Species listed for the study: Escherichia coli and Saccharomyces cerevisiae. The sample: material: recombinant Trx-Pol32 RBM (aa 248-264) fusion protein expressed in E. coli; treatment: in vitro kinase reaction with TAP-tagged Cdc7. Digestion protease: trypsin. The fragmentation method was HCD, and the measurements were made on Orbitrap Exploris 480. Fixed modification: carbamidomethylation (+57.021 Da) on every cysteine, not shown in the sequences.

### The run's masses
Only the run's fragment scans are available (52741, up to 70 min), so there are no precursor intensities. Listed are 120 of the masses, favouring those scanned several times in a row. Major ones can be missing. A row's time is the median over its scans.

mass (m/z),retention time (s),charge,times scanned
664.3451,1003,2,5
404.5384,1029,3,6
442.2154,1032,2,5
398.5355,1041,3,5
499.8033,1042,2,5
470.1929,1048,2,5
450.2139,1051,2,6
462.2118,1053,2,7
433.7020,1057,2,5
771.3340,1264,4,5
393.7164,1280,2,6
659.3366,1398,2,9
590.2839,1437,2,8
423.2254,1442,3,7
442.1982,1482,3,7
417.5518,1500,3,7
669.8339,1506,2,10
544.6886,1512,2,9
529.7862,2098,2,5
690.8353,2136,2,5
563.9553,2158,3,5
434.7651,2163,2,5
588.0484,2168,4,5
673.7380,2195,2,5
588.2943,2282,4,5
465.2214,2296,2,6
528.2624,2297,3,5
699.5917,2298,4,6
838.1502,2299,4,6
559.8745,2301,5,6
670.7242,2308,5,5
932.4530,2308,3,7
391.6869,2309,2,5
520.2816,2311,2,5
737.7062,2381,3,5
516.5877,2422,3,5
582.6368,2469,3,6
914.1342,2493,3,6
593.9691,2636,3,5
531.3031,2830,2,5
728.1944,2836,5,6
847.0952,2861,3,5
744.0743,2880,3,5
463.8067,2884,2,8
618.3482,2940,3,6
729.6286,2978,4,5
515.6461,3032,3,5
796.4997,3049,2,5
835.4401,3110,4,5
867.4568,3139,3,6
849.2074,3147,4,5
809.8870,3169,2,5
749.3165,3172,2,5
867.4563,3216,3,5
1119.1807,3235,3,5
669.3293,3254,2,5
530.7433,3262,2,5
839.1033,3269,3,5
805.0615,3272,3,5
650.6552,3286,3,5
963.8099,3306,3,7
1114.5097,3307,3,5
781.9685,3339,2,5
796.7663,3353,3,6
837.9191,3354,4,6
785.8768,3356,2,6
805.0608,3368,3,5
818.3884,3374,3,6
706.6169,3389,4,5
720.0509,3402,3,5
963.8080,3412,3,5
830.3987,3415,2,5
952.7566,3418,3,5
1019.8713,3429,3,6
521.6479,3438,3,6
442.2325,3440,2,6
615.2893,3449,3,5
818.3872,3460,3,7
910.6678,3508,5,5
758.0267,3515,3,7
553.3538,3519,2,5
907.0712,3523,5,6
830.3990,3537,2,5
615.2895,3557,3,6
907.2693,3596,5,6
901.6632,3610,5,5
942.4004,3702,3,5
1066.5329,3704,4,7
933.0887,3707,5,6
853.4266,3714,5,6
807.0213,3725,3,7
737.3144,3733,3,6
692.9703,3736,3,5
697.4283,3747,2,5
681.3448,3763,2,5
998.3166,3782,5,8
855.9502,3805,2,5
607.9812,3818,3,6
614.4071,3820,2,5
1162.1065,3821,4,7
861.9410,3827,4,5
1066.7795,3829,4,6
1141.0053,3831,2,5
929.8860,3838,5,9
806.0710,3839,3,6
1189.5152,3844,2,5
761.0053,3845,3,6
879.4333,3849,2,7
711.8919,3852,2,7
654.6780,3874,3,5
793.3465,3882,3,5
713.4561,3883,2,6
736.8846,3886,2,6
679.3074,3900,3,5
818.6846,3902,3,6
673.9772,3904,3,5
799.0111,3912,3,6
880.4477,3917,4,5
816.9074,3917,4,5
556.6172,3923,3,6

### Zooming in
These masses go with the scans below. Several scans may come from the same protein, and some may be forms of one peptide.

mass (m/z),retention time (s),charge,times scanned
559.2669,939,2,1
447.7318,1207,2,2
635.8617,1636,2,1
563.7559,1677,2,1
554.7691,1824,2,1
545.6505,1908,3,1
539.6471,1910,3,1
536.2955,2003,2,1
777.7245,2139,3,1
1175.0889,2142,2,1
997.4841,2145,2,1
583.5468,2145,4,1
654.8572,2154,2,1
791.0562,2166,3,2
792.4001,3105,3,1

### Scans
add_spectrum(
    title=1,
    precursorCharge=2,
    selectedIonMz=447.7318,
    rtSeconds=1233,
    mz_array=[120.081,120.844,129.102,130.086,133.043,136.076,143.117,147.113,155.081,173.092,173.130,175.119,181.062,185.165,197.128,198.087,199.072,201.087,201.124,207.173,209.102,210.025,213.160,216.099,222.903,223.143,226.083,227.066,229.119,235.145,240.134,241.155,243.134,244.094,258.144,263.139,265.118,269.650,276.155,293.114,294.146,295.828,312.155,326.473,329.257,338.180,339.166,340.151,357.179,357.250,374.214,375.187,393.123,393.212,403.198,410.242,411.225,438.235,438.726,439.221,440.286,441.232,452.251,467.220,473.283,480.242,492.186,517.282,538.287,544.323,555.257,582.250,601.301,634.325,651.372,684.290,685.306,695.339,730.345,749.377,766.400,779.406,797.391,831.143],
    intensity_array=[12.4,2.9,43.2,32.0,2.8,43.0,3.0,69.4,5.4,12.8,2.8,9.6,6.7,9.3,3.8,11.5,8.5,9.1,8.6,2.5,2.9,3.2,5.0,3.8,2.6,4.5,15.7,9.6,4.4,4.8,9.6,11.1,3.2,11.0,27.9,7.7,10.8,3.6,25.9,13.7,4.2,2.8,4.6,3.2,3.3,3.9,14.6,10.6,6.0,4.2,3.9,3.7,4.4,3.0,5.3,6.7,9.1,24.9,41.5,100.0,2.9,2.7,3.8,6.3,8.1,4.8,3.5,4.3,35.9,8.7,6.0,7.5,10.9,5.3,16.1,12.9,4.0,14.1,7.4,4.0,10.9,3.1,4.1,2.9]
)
First choice: QDLVYEK
Est. probability: 99%
Alternative assignments: none found
Protein: NADH-quinone oxidoreductase subunit I (nuoI, P0AFD8)
Assignments: 129.102 -> y1-18, 130.086 -> y1-17, 136.076 -> imm(Y), 147.113 -> y1, 185.165 -> LV-28 internal, 201.124 -> DL-28 internal, 213.160 -> LV internal, 216.099 -> a2, 226.083 -> b2-18, 227.066 -> b2-17, 229.119 -> DL internal, 235.145 -> VY-28 internal, 244.094 -> b2, 258.144 -> y2-18, 263.139 -> VY internal, 265.118 -> YE-28 internal, 269.650 -> y4^2, 276.155 -> y2, 293.114 -> YE internal, 339.166 -> b3-18, 340.151 -> b3-17, 357.179 -> b3, 375.187 -> y6-17^2, 438.235 -> b4-18, 438.726 -> parent-18^2, 439.221 -> y3, 538.287 -> y4, 601.301 -> b5-18, 651.372 -> y5, 730.345 -> b6-18, 749.377 -> y6-17, 766.400 -> y6

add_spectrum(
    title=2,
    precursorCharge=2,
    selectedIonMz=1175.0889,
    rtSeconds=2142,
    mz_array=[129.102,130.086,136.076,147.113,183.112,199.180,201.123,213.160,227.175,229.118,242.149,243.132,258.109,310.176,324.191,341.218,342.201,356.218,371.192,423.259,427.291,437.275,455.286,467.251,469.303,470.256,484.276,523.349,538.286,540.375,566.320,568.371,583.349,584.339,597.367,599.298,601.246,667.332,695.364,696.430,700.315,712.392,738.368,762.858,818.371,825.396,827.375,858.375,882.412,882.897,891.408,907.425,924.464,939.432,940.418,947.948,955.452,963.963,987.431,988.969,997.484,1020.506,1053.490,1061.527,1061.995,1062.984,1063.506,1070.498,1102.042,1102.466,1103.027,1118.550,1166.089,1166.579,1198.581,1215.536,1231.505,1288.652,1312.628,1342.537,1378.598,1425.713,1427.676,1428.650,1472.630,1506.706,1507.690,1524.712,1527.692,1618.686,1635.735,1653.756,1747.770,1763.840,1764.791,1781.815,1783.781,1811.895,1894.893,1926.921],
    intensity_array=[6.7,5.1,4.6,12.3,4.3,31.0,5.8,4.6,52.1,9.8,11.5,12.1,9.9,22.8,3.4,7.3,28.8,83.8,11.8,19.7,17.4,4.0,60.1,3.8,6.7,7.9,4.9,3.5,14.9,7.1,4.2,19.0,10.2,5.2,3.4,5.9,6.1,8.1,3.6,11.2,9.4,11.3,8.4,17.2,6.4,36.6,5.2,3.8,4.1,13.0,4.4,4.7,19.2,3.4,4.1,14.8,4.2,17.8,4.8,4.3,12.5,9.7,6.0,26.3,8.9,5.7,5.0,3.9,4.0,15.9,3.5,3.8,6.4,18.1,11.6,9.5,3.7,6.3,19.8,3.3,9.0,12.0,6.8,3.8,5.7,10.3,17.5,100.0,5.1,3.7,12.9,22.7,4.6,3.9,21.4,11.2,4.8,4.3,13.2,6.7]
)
First choice: ILEVLQEPDNHHVSAEDLYK
Est. probability: 99%
Alternative assignments: none found
Protein: Ferric uptake regulation protein (fur, P0A9B1)
Assignments: 129.102 -> y1-18, 130.086 -> y1-17, 136.076 -> imm(Y), 147.113 -> y1, 199.180 -> a2, 201.123 -> EV-28 internal, 213.160 -> VL internal, 227.175 -> b2, 229.118 -> EV internal, 242.149 -> LQ internal, 243.132 -> LE internal, 258.109 -> QE internal, 310.176 -> y2, 324.191 -> LEV-18 internal, 341.218 -> VLQ internal, 342.201 -> LEV internal, 356.218 -> b3, 371.192 -> LQE internal, 423.259 -> y3, 427.291 -> a4, 437.275 -> b4-18, 455.286 -> b4, 538.286 -> y4, 540.375 -> a5, 568.371 -> b5, 601.246 -> PDNHH internal, 667.332 -> y5, 696.430 -> b6, 700.315 -> PDNHHV internal, 738.368 -> y6, 762.858 -> y13^2, 818.371 -> y14-18^2, 825.396 -> y7, 827.375 -> y14^2, 882.412 -> y15-18^2, 882.897 -> y15-17^2, 891.408 -> y15^2, 924.464 -> y8, 939.432 -> y16-17^2, 947.948 -> y16^2, 955.452 -> b17-17^2, 963.963 -> b17^2, 988.969 -> y17-17^2, 997.484 -> y17^2, 1020.506 -> b18^2, 1053.490 -> y18-17^2, 1061.527 -> y9, 1061.995 -> y18^2, 1102.042 -> b19^2, 1118.550 -> y19^2, 1166.089 -> parent-18^2, 1166.579 -> parent-17^2, 1198.581 -> y10, 1288.652 -> b11, 1312.628 -> y11, 1425.713 -> b12, 1506.706 -> y13-18, 1507.690 -> y13-17, 1524.712 -> y13, 1635.735 -> y14-18, 1653.756 -> y14, 1764.791 -> y15-17, 1781.815 -> y15, 1811.895 -> b16, 1894.893 -> y16, 1926.921 -> b17

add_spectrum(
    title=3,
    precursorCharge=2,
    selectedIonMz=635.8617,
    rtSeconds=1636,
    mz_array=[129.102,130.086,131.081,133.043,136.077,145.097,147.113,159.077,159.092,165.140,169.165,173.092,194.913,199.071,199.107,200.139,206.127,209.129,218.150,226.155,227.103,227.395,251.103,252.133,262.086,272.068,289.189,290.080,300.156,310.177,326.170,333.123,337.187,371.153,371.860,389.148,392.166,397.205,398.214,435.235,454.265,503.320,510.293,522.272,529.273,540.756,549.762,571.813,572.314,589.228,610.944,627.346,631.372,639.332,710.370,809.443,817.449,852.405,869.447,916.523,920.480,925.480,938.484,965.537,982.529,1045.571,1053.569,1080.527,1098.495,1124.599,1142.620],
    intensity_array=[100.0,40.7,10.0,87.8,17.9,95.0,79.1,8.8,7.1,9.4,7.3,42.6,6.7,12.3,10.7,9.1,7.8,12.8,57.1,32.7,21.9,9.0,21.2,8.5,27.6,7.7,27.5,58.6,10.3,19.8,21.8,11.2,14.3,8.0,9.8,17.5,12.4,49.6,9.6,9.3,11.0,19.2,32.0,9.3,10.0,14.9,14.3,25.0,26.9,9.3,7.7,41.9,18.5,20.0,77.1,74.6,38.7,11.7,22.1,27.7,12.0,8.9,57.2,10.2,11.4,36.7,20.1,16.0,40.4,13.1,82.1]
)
First choice: KPEVWQTLAAK
Est. probability: 99%
Alternative assignments: none found
Protein: 23S rRNA (guanine(745)-N(1))-methyltransferase (rlmA, P36999)
Assignments: 129.102 -> y1-18, 130.086 -> y1-17, 147.113 -> y1, 159.092 -> imm(W), 200.139 -> y2-18, 209.129 -> b2-17, 218.150 -> y2, 226.155 -> b2, 289.189 -> y3, 326.170 -> PEV internal, 337.187 -> b3-18, 435.235 -> b7^2, 454.265 -> b4, 503.320 -> y5, 529.273 -> WQTL internal, 571.813 -> y10^2, 572.314 -> y10^2 13C, 627.346 -> parent-17^2, 631.372 -> y6, 817.449 -> y7, 869.447 -> b7, 916.523 -> y8, 982.529 -> b8, 1045.571 -> y9, 1053.569 -> b9, 1124.599 -> b10, 1142.620 -> y10

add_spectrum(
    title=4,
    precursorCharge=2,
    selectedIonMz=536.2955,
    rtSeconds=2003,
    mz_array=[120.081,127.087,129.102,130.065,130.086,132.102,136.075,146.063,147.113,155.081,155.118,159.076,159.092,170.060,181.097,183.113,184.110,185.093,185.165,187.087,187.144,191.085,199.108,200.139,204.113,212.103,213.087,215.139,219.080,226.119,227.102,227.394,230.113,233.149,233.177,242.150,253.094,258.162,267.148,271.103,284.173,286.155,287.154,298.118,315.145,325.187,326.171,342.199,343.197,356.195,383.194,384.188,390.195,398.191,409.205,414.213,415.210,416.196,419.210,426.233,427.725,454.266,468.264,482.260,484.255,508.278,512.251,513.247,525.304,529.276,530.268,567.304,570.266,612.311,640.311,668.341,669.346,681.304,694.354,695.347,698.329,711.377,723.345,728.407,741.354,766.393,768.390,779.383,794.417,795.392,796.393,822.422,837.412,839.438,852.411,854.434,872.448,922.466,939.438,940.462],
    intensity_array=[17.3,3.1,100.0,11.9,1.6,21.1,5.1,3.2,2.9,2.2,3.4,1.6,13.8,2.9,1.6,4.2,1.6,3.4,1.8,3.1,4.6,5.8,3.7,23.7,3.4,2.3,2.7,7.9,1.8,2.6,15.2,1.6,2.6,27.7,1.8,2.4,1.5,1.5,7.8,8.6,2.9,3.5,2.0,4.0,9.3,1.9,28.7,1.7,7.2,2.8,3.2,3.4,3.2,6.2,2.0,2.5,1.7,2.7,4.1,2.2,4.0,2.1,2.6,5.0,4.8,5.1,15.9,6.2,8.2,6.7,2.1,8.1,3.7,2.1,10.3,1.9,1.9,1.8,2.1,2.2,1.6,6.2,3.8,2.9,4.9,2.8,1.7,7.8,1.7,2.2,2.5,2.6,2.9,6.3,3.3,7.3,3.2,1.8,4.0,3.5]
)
First choice: AKPEVWQTL
Est. probability: 99%
Alternative assignments: none found
Protein: 23S rRNA (guanine(745)-N(1))-methyltransferase (rlmA, P36999)
Assignments: 132.102 -> y1, 159.092 -> imm(W), 183.113 -> b2-17, 200.139 -> b2, 215.139 -> y2-18, 233.149 -> y2, 326.171 -> PEV internal, 343.197 -> y3-18, 356.195 -> b6^2, 409.205 -> b4-17, 414.213 -> VWQ internal, 416.196 -> WQT internal, 426.233 -> b4, 454.266 -> KPEV internal, 508.278 -> b5-17, 512.251 -> PEVW internal, 525.304 -> b5, 529.276 -> y4-18, 530.268 -> y4-17, 640.311 -> PEVWQ internal, 694.354 -> b6-17, 711.377 -> b6, 741.354 -> PEVWQT internal, 822.422 -> b7-17, 839.438 -> b7, 854.434 -> y7-18, 872.448 -> y7, 922.466 -> b8-18

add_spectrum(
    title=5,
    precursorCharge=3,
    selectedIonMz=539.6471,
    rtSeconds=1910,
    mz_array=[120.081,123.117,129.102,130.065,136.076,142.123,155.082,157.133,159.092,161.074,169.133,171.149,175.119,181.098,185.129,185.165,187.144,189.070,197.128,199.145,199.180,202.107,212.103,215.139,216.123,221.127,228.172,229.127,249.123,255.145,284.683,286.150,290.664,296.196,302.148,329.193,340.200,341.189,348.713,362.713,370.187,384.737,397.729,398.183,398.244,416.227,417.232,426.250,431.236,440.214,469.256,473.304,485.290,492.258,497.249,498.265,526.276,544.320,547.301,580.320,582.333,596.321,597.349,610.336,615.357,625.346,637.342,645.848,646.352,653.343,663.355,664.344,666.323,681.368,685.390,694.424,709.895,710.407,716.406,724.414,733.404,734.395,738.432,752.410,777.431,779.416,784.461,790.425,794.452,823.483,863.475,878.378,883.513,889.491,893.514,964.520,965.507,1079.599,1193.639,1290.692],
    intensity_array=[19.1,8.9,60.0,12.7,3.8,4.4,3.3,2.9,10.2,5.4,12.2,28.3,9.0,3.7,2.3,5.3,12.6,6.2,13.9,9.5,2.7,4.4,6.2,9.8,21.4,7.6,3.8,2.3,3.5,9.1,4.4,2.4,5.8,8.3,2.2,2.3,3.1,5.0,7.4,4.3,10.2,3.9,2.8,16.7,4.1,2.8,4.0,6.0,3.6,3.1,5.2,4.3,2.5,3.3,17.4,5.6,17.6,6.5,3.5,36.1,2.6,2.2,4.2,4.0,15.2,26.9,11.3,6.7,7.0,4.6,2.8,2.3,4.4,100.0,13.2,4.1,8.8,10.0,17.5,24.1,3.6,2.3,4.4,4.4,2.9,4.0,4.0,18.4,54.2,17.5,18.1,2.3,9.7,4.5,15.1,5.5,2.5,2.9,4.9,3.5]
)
First choice: VVKPGGWVITAT(-h2o)PGPR
Est. probability: 90%
Alternative assignments: none found
Protein: 23S rRNA (guanine(745)-N(1))-methyltransferase (rlmA, P36999)
Assignments: 155.082 -> PG internal, 159.092 -> imm(W), 171.149 -> a2, 175.119 -> y1, 181.098 -> T(-h2o)P internal, 187.144 -> IT-28 internal, 197.128 -> IT-18 internal, 199.145 -> b2, 212.103 -> PGG internal, 215.139 -> IT internal, 228.172 -> VK internal, 255.145 -> y5^2, 290.664 -> y6^2, 329.193 -> y3, 340.200 -> KPGG internal, 341.189 -> y7^2, 362.713 -> b7^2, 397.729 -> y8^2, 398.183 -> PGGW internal, 426.250 -> y4, 492.258 -> y5-17, 497.249 -> PGGWV internal, 580.320 -> y6, 610.336 -> PGGWVI internal, 637.342 -> y13-17^2, 645.848 -> y13^2, 646.352 -> y13^2 13C, 663.355 -> y7-18, 664.344 -> y7-17, 681.368 -> y7, 709.895 -> y14^2, 724.414 -> b7, 777.431 -> y8-17, 794.452 -> y8, 823.483 -> b8, 893.514 -> y9, 1079.599 -> y10, 1193.639 -> y12, 1290.692 -> y13

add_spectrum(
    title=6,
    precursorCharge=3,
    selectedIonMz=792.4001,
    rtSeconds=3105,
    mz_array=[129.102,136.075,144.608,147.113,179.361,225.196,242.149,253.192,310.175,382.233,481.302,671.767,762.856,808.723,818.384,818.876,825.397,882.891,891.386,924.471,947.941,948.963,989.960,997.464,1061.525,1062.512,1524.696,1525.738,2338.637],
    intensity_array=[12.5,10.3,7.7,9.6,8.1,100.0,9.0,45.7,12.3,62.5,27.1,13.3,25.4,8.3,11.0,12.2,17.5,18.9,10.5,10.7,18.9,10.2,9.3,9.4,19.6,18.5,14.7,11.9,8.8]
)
First choice: (+26)-ILEVLQEPDNHHVSAEDLYK
Est. probability: 40%
Alternative assignments: anything else (60%)
Protein: Ferric uptake regulation protein (fur, P0A9B1), if the peptide is right
Assignments: 129.102 -> y1-18, 136.075 -> imm(Y), 147.113 -> y1, 225.196 -> a2, 242.149 -> LQ internal, 253.192 -> b2, 310.175 -> y2, 382.233 -> b3, 481.302 -> b4, 762.856 -> y13^2, 825.397 -> y7, 882.891 -> y15-17^2, 924.471 -> y8, 947.941 -> y16^2, 1061.525 -> y9, 1524.696 -> y13

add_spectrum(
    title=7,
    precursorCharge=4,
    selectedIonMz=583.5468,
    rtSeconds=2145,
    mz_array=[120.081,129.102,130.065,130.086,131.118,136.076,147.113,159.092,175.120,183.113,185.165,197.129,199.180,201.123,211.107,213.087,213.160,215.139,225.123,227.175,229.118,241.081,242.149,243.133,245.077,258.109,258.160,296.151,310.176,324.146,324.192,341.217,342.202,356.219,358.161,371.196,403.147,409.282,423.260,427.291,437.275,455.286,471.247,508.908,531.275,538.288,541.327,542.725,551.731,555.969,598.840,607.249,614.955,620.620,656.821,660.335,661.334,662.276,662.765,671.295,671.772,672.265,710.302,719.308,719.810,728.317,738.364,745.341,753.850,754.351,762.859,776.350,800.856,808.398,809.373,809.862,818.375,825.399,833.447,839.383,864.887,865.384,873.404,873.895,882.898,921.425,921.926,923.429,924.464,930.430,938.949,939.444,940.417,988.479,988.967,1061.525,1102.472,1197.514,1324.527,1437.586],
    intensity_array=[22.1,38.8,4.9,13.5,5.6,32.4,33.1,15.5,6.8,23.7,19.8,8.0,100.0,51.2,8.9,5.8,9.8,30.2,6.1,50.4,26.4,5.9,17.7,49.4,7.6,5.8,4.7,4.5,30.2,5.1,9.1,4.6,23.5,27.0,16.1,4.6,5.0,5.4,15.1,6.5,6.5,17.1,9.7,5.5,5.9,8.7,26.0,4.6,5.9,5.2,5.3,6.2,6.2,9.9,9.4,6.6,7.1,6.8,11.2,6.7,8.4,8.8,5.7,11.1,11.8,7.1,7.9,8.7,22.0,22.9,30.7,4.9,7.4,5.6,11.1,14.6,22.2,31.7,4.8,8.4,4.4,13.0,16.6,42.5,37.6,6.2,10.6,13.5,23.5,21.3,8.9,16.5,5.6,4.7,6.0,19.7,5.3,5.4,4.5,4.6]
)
First choice: ILEVLQE(-h2o)PDNHHVSAEDLYK
Est. probability: 50%
Alternative assignments: ILEVLQEPD(-h2o)NHHVSAEDLYK (40%)
Protein: Ferric uptake regulation protein (fur, P0A9B1)
Assignments, assuming the first: 129.102 -> y1-18, 130.086 -> y1-17, 136.076 -> imm(Y), 147.113 -> y1, 185.165 -> VL-28 internal, 199.180 -> a2, 201.123 -> EV-28 internal, 211.107 -> EV-18 internal, 213.087 -> PD internal, 213.160 -> VL internal, 215.139 -> LE-28 internal, 225.123 -> LE-18 internal, 227.175 -> b2, 229.118 -> EV internal, 242.149 -> LQ internal, 243.133 -> LE internal, 245.077 -> ED internal, 310.176 -> y2, 324.192 -> LEV-18 internal, 341.217 -> VLQ internal, 342.202 -> LEV internal, 356.219 -> b3, 358.161 -> EDL internal, 403.147 -> SAED internal, 423.260 -> y3, 427.291 -> a4, 437.275 -> b4-18, 455.286 -> b4, 508.908 -> y13^3, 538.288 -> y4, 656.821 -> y11^2, 738.364 -> y6, 753.850 -> y13-18^2, 754.351 -> y13-17^2, 762.859 -> y13^2, 809.373 -> y14-18^2, 809.862 -> y14-17^2, 818.375 -> y14^2, 825.399 -> y7, 873.404 -> y15-18^2, 873.895 -> y15-17^2, 924.464 -> y8, 930.430 -> y16-17^2, 938.949 -> y16^2, 939.444 -> y16^2 13C, 988.479 -> y17^2, 1061.525 -> y9

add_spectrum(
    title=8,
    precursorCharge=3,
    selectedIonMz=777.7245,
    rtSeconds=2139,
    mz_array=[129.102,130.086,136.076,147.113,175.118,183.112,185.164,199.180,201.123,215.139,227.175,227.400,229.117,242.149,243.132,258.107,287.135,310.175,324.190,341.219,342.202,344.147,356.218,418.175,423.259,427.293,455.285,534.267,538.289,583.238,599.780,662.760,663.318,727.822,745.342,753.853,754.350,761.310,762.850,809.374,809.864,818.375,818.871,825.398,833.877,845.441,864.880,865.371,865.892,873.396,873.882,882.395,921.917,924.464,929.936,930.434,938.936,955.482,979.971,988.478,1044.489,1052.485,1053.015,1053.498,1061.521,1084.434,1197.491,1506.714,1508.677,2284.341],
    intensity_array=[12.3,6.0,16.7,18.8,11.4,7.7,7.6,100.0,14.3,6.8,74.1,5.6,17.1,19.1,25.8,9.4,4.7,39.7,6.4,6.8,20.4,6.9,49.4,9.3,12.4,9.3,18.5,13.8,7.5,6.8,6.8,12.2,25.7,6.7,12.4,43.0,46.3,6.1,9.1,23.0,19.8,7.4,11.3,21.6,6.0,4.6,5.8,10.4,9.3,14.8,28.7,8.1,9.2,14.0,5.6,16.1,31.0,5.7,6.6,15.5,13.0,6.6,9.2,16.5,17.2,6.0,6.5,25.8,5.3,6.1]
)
Compared with scan 2, the neutral mass is about 18.01 Da lighter. Recurring here: scan 2's b4, y1, y2, y3, y4, y7, y8 and y9. Moved by the same mass, divided by the ion's charge: that scan's y13 to 1506.714, y13^2 to 753.853, y14^2 to 818.375, y15^2 to 882.395, y16^2 to 938.936.
First choice: ILEVLQEPD(-h2o)NHHVSAEDLYK
Est. probability: 85%
Alternative assignments: anything else (15%)
Protein: Ferric uptake regulation protein (fur, P0A9B1)
Assignments: 129.102 -> y1-18, 130.086 -> y1-17, 136.076 -> imm(Y), 147.113 -> y1, 199.180 -> a2, 201.123 -> EV-28 internal, 215.139 -> LE-28 internal, 227.175 -> b2, 229.117 -> EV internal, 242.149 -> LQ internal, 243.132 -> LE internal, 258.107 -> QE internal, 310.175 -> y2, 324.190 -> LEV-18 internal, 341.219 -> VLQ internal, 342.202 -> LEV internal, 356.218 -> b3, 423.259 -> y3, 427.293 -> a4, 455.285 -> b4, 538.289 -> y4, 583.238 -> PD(-h2o)NHH internal, 745.342 -> y13-17^2, 753.853 -> y13^2, 754.350 -> y13^2 13C, 809.374 -> y14-18^2, 809.864 -> y14-17^2, 818.375 -> y14^2, 818.871 -> y14^2 13C, 825.398 -> y7, 873.396 -> y15-18^2, 873.882 -> y15-17^2, 882.395 -> y15^2, 924.464 -> y8, 929.936 -> y16-18^2, 930.434 -> y16-17^2, 938.936 -> y16^2, 979.971 -> y17-17^2, 988.478 -> y17^2, 1044.489 -> y9-17, 1061.521 -> y9, 1506.714 -> y13

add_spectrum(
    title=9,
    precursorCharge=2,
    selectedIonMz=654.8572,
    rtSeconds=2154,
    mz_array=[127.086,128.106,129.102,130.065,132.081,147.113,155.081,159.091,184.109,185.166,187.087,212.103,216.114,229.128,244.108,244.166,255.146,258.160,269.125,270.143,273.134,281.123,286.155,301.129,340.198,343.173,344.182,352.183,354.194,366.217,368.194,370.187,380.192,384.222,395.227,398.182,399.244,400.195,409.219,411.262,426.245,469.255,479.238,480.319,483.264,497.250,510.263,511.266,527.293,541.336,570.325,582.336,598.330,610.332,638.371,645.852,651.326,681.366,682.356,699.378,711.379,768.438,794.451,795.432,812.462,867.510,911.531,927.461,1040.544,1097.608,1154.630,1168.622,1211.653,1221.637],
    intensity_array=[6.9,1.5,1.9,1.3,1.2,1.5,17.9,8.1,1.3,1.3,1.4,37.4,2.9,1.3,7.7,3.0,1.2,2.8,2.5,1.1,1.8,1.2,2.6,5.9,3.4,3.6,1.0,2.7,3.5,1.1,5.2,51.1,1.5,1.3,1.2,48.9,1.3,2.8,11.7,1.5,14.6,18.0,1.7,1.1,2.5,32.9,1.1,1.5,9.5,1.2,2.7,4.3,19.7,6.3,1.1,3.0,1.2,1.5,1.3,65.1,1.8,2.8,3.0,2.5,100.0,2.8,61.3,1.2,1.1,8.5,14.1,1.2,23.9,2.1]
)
First choice: PGGWVITATPGPR
Est. probability: 99%
Alternative assignments: none found
Protein: 23S rRNA (guanine(745)-N(1))-methyltransferase (rlmA, P36999)
Assignments: 127.086 -> a2, 155.081 -> b2, 159.091 -> imm(W), 184.109 -> a3, 212.103 -> b3, 216.114 -> GW-28 internal, 244.108 -> GW internal, 255.146 -> y2-17, 258.160 -> WV-28 internal, 270.143 -> ATP internal, 286.155 -> WV internal, 301.129 -> GGW internal, 343.173 -> GWV internal, 370.187 -> a4, 398.182 -> b4, 400.195 -> GGWV internal, 409.219 -> y4-17, 426.245 -> y4, 469.255 -> a5, 479.238 -> b5-18, 497.250 -> b5, 510.263 -> y5-17, 527.293 -> y5, 582.336 -> a6, 598.330 -> y6, 610.332 -> b6, 645.852 -> parent-18^2, 681.366 -> y7-18, 682.356 -> y7-17, 699.378 -> y7, 711.379 -> b7, 794.451 -> y8-18, 795.432 -> y8-17, 812.462 -> y8, 911.531 -> y9, 1097.608 -> y10, 1154.630 -> y11, 1211.653 -> y12

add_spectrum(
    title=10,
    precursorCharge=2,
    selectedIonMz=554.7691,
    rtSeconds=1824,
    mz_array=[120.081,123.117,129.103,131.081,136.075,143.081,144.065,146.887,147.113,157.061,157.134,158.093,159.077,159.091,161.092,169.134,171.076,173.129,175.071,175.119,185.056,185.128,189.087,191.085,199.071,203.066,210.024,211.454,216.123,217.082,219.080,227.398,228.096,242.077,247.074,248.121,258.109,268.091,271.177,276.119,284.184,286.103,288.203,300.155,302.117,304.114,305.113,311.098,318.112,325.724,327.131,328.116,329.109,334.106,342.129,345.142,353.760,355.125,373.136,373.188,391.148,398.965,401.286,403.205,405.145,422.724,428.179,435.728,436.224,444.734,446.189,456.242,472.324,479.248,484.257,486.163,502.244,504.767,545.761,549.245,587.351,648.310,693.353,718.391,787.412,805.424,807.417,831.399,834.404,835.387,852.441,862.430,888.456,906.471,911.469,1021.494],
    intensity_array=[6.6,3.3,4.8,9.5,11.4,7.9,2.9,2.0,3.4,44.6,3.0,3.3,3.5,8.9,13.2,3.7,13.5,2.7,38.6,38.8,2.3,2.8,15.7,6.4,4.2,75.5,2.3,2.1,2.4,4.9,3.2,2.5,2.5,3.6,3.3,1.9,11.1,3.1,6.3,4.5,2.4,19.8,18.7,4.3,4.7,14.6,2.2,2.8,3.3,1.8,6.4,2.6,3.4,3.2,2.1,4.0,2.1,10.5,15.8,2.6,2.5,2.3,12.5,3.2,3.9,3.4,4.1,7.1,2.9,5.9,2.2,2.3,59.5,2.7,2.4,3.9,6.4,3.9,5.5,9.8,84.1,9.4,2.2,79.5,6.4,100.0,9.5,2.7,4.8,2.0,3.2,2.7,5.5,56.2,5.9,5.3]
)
First choice: SDTSMDAIIR
Est. probability: 99%
Alternative assignments: none found
Protein: 23S rRNA (guanine(745)-N(1))-methyltransferase (rlmA, P36999)
Assignments: 157.134 -> AI-28 internal, 158.093 -> y1-17, 161.092 -> TS-28 internal, 171.076 -> TS-18 internal, 175.071 -> a2, 175.119 -> y1, 185.056 -> b2-18, 185.128 -> AI internal, 189.087 -> TS internal, 191.085 -> SM-28 internal, 199.071 -> DT-18 internal, 203.066 -> b2, 217.082 -> DT internal, 219.080 -> SM internal, 247.074 -> MD internal, 271.177 -> y2-17, 276.119 -> a3, 286.103 -> b3-18, 288.203 -> y2, 300.155 -> DAI internal, 304.114 -> b3, 318.112 -> MDA internal, 334.106 -> SMD internal, 373.136 -> b4-18, 391.148 -> b4, 401.286 -> y3, 405.145 -> SMDA internal, 444.734 -> y8-18^2, 472.324 -> y4, 502.244 -> y9-18^2, 545.761 -> parent-18^2, 587.351 -> y5, 718.391 -> y6, 787.412 -> y7-18, 805.424 -> y7, 888.456 -> y8-18, 906.471 -> y8, 1021.494 -> y9

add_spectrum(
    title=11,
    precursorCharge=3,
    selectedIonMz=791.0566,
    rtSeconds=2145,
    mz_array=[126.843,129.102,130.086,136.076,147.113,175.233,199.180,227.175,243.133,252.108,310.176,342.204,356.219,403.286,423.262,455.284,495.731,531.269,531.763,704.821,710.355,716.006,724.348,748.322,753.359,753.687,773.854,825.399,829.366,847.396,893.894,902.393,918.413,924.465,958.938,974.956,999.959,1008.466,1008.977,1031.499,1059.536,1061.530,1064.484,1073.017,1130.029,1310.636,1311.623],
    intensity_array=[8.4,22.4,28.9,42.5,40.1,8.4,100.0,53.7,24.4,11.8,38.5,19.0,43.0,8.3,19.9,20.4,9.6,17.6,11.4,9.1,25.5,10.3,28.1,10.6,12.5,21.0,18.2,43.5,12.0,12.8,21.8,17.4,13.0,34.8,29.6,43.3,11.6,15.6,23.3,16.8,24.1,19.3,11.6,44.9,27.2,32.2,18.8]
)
Against scan 2, the neutral mass is about 21.98 Da heavier. Recurring here: that scan's b3, b4, y1, y2, y3, y7, y8 and y9. Moved by the same mass, divided by the ion's charge: scan 2's b11 to 1310.636, b17^2 to 974.956, b18^2 to 1031.499, y13^2 to 773.854, y15^2 to 902.393.
First choice: ILEVLQEPDNHHVSAEDLYK and a sodium ion in place of a proton (+21.982 Da), position not fixed by the fragments
Est. probability: 90%
Alternative assignments: none found
Protein: Ferric uptake regulation protein (fur, P0A9B1)
Assignments: 129.102 -> y1-18, 130.086 -> y1-17, 136.076 -> imm(Y), 147.113 -> y1, 199.180 -> a2, 227.175 -> b2, 243.133 -> LE internal, 252.108 -> NH internal, 310.176 -> y2, 342.204 -> LEV internal, 356.219 -> b3, 423.262 -> y3, 455.284 -> b4, 531.269 -> y9^2, 724.348 -> b12^2, 753.359 -> y19^3, 753.687 -> y19^3 13C, 773.854 -> y13^2, 825.399 -> y7, 829.366 -> y14-18^2, 893.894 -> y15-17^2, 902.393 -> y15^2, 924.465 -> y8, 958.938 -> y16^2, 974.956 -> b17^2, 999.959 -> y17-17^2, 1008.466 -> y17^2, 1008.977 -> y17^2 13C, 1031.499 -> b18^2, 1059.536 -> b9, 1061.530 -> y9, 1064.484 -> y18-17^2, 1073.017 -> y18^2, 1310.636 -> b11

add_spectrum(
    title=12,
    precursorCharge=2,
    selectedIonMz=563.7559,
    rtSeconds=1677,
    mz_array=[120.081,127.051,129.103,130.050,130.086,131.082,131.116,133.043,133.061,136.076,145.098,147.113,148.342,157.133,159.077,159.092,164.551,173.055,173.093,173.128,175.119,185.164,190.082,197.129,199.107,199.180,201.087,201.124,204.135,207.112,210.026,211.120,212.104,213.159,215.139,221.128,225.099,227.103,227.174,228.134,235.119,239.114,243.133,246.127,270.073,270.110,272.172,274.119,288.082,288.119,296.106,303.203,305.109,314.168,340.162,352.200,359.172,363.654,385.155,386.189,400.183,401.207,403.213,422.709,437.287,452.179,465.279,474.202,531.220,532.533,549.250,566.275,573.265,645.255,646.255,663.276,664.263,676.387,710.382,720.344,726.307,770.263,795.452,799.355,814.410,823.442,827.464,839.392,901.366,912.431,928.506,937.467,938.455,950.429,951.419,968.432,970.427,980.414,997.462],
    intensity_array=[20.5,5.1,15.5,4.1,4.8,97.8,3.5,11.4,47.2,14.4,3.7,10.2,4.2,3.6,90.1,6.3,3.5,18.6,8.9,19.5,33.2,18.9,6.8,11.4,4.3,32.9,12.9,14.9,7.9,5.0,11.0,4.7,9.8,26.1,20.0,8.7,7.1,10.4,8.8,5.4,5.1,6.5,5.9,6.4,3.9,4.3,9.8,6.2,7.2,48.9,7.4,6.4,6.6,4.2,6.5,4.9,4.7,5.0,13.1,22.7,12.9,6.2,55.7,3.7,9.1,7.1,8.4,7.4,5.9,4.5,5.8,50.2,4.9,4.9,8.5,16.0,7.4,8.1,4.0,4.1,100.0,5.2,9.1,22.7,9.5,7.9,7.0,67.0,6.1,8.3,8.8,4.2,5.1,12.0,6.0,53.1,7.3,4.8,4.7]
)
First choice: SAELCYPMR
Est. probability: 99%
Alternative assignments: none found
Protein: 23S rRNA (guanine(745)-N(1))-methyltransferase (rlmA, P36999)
Assignments: 131.082 -> a2, 133.043 -> imm(C(cam)), 136.076 -> imm(Y), 159.077 -> b2, 173.093 -> AE-28 internal, 175.119 -> y1, 201.087 -> AE internal, 215.139 -> EL-28 internal, 243.133 -> EL internal, 270.110 -> b3-18, 288.119 -> b3, 363.654 -> y5^2, 386.189 -> y3-17, 401.207 -> b4, 403.213 -> y3, 474.202 -> AELC internal, 549.250 -> y4-17, 566.275 -> y4, 726.307 -> y5, 839.392 -> y6, 950.429 -> y7-18, 968.432 -> y7

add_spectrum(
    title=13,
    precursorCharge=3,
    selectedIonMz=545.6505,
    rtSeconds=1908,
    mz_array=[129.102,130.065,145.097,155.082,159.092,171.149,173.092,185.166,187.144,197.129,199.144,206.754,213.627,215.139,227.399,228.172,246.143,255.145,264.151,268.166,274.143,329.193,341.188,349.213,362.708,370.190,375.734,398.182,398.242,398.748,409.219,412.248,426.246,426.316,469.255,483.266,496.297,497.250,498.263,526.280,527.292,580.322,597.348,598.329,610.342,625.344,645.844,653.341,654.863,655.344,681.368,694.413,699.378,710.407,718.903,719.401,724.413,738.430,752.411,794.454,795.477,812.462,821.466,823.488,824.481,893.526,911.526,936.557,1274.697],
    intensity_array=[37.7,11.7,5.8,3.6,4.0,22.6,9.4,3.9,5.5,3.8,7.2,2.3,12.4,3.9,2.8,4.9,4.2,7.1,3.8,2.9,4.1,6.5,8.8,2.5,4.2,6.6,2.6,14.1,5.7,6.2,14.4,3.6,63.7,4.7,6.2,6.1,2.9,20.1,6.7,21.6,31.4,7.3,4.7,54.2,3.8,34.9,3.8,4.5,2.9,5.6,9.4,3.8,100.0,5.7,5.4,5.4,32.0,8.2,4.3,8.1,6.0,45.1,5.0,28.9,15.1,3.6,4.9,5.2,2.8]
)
Against scan 5, this peptide measures about 18.01 Da heavier. Shared peaks include scan 5's b2, b7, b7^2, b8, y3 and y4. Moved by the same mass, divided by the ion's charge: that scan's y5^2 to 264.151, y6 to 598.329, y7 to 699.378, y8 to 812.462, y9 to 911.526.
First choice: VVKPGGWVITATPGPR
Est. probability: 99%
Alternative assignments: none found
Protein: 23S rRNA (guanine(745)-N(1))-methyltransferase (rlmA, P36999)
Assignments: 145.097 -> TA-28 internal, 155.082 -> PG internal, 159.092 -> imm(W), 171.149 -> a2, 173.092 -> TA internal, 187.144 -> IT-28 internal, 197.129 -> IT-18 internal, 199.144 -> b2, 213.627 -> y4^2, 215.139 -> IT internal, 228.172 -> VK internal, 255.145 -> y2-17, 264.151 -> y5^2, 329.193 -> y3, 341.188 -> y7-18^2, 362.708 -> b7^2, 398.182 -> PGGW internal, 409.219 -> y4-17, 412.248 -> b8^2, 426.246 -> y4, 497.250 -> PGGWV internal, 527.292 -> y5, 580.322 -> y6-18, 598.329 -> y6, 645.844 -> y13-18^2, 654.863 -> y13^2, 681.368 -> y7-18, 699.378 -> y7, 718.903 -> y14^2, 719.401 -> y14^2 13C, 724.413 -> b7, 794.454 -> y8-18, 812.462 -> y8, 823.488 -> b8, 893.526 -> y9-18, 911.526 -> y9, 936.557 -> b9

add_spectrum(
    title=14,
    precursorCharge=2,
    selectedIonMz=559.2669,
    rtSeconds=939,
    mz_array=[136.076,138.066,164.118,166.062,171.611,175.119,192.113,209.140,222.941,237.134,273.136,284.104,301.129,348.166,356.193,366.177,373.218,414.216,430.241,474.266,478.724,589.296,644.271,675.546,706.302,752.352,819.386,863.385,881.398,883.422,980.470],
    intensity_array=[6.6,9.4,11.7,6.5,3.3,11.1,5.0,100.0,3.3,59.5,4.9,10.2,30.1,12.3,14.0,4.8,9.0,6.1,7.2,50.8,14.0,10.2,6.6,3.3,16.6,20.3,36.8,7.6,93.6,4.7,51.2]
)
First choice: YDIHDIEGR
Est. probability: 90%
Alternative assignments: none found
Protein: Serine protease (ydgD, Q8X3Q8)
Assignments: 136.076 -> imm(Y), 175.119 -> y1, 474.266 -> y4, 589.296 -> y5, 644.271 -> b5

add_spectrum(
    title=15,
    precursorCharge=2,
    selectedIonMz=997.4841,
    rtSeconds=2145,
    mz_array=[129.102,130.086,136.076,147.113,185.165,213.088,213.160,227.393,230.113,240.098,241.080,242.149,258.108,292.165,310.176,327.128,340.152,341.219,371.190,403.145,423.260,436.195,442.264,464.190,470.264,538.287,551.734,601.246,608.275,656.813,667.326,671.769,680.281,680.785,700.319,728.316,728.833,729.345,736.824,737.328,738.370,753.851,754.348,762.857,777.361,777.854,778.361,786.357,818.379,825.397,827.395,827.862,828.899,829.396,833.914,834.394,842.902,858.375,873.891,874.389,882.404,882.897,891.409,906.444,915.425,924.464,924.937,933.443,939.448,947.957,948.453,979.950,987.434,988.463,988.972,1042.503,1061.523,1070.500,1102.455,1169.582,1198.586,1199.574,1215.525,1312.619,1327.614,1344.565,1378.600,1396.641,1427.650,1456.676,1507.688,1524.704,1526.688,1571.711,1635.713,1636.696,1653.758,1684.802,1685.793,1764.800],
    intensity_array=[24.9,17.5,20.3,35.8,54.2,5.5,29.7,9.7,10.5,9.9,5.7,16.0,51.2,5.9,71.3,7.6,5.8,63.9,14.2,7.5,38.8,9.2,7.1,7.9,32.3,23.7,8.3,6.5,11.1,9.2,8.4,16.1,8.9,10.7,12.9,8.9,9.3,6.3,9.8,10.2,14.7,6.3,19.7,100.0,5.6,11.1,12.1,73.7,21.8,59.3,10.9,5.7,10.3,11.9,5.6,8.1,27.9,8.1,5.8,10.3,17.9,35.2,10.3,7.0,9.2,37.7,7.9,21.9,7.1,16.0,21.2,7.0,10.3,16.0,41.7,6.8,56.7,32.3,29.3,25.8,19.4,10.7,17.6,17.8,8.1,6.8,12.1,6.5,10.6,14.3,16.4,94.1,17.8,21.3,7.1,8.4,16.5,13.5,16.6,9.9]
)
Against scan 2, this peptide measures about 355.21 Da lighter. Shared peaks include scan 2's y9, y10, y11, y13, y13^2, y14, y15^2 and y16^2. Moved by the same mass: scan 2's b5 to 213.160 (b2 here), b6 to 341.219 (b3 here), b11 to 933.443 (b8 here), b12 to 1070.500 (b9 here), b16 to 1456.676 (b13 here).
First choice: VLQEPDNHHVSAEDLYK
Est. probability: 99%
Alternative assignments: none found
Protein: Ferric uptake regulation protein (fur, P0A9B1)
Assignments: 129.102 -> y1-18, 130.086 -> y1-17, 136.076 -> imm(Y), 147.113 -> y1, 185.165 -> a2, 213.088 -> PD internal, 213.160 -> b2, 230.113 -> QE-28 internal, 240.098 -> QE-18 internal, 242.149 -> LQ internal, 258.108 -> QE internal, 292.165 -> y2-18, 310.176 -> y2, 327.128 -> PDN internal, 341.219 -> b3, 371.190 -> LQE internal, 403.145 -> SAED internal, 423.260 -> y3, 442.264 -> a4, 464.190 -> PDNH internal, 470.264 -> b4, 538.287 -> y4, 601.246 -> PDNHH internal, 656.813 -> y11^2, 667.326 -> y5, 700.319 -> PDNHHV internal, 728.833 -> b13^2, 738.370 -> y6, 753.851 -> y13-18^2, 754.348 -> y13-17^2, 762.857 -> y13^2, 777.361 -> b14-18^2, 777.854 -> b14-17^2, 778.361 -> b7-18, 786.357 -> b14^2, 818.379 -> y14-18^2, 825.397 -> y7, 834.394 -> b15-17^2, 842.902 -> b15^2, 882.404 -> y15-18^2, 882.897 -> y15-17^2, 891.409 -> y15^2, 906.444 -> y8-18, 915.425 -> b8-18, 924.464 -> y8, 933.443 -> b8, 939.448 -> y16-17^2, 947.957 -> y16^2, 948.453 -> y16^2 13C, 988.463 -> parent-18^2, 988.972 -> parent-17^2, 1042.503 -> a9, 1061.523 -> y9, 1070.500 -> b9, 1169.582 -> b10, 1198.586 -> y10, 1312.619 -> y11, 1427.650 -> y12, 1456.676 -> b13, 1507.688 -> y13-17, 1524.704 -> y13, 1571.711 -> b14, 1635.713 -> y14-18, 1636.696 -> y14-17, 1653.758 -> y14, 1684.802 -> b15, 1685.793 -> b15 13C, 1764.800 -> y15-17

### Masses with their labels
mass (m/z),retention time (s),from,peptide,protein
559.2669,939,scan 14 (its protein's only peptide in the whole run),YDIHDIEGR,ydgD (rests on one peptide)
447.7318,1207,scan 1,QDLVYEK,nuoI
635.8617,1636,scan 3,KPEVWQTLAAK,rlmA
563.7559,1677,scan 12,SAELCYPMR,rlmA
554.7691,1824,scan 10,SDTSMDAIIR,rlmA
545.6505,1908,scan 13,VVKPGGWVITATPGPR,rlmA
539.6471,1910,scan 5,VVKPGGWVITAT(-h2o)PGPR,rlmA
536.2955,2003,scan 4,AKPEVWQTL,rlmA
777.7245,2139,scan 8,ILEVLQEPD(-h2o)NHHVSAEDLYK,fur
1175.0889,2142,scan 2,ILEVLQEPDNHHVSAEDLYK,fur
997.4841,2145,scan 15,VLQEPDNHHVSAEDLYK,fur
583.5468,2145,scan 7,ILEVLQE(-h2o)PDNHHVSAEDLYK (site uncertain),fur
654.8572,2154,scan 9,PGGWVITATPGPR,rlmA
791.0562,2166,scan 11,ILEVLQEPDNHHVSAEDLYK with a sodium ion in place of a proton (+21.982 Da); the site is not settled,fur
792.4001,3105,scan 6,(+26)-ILEVLQEPDNHHVSAEDLYK (only a guess),"fur, if the peptide is right"

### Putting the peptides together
- Scans 2, 7, 8, 11 and 15: 2 peptides of Ferric uptake regulation protein (fur, P0A9B1). These scans cover residues 22-41 of its 148 residues. Scan 6 may belong here too.
- Scans 3, 4, 5, 9, 10, 12 and 13: 6 peptides of 23S rRNA (guanine(745)-N(1))-methyltransferase (rlmA, P36999). These scans cover residues 145-154, 167-182, 213-221 and 240-251 of its 269 residues.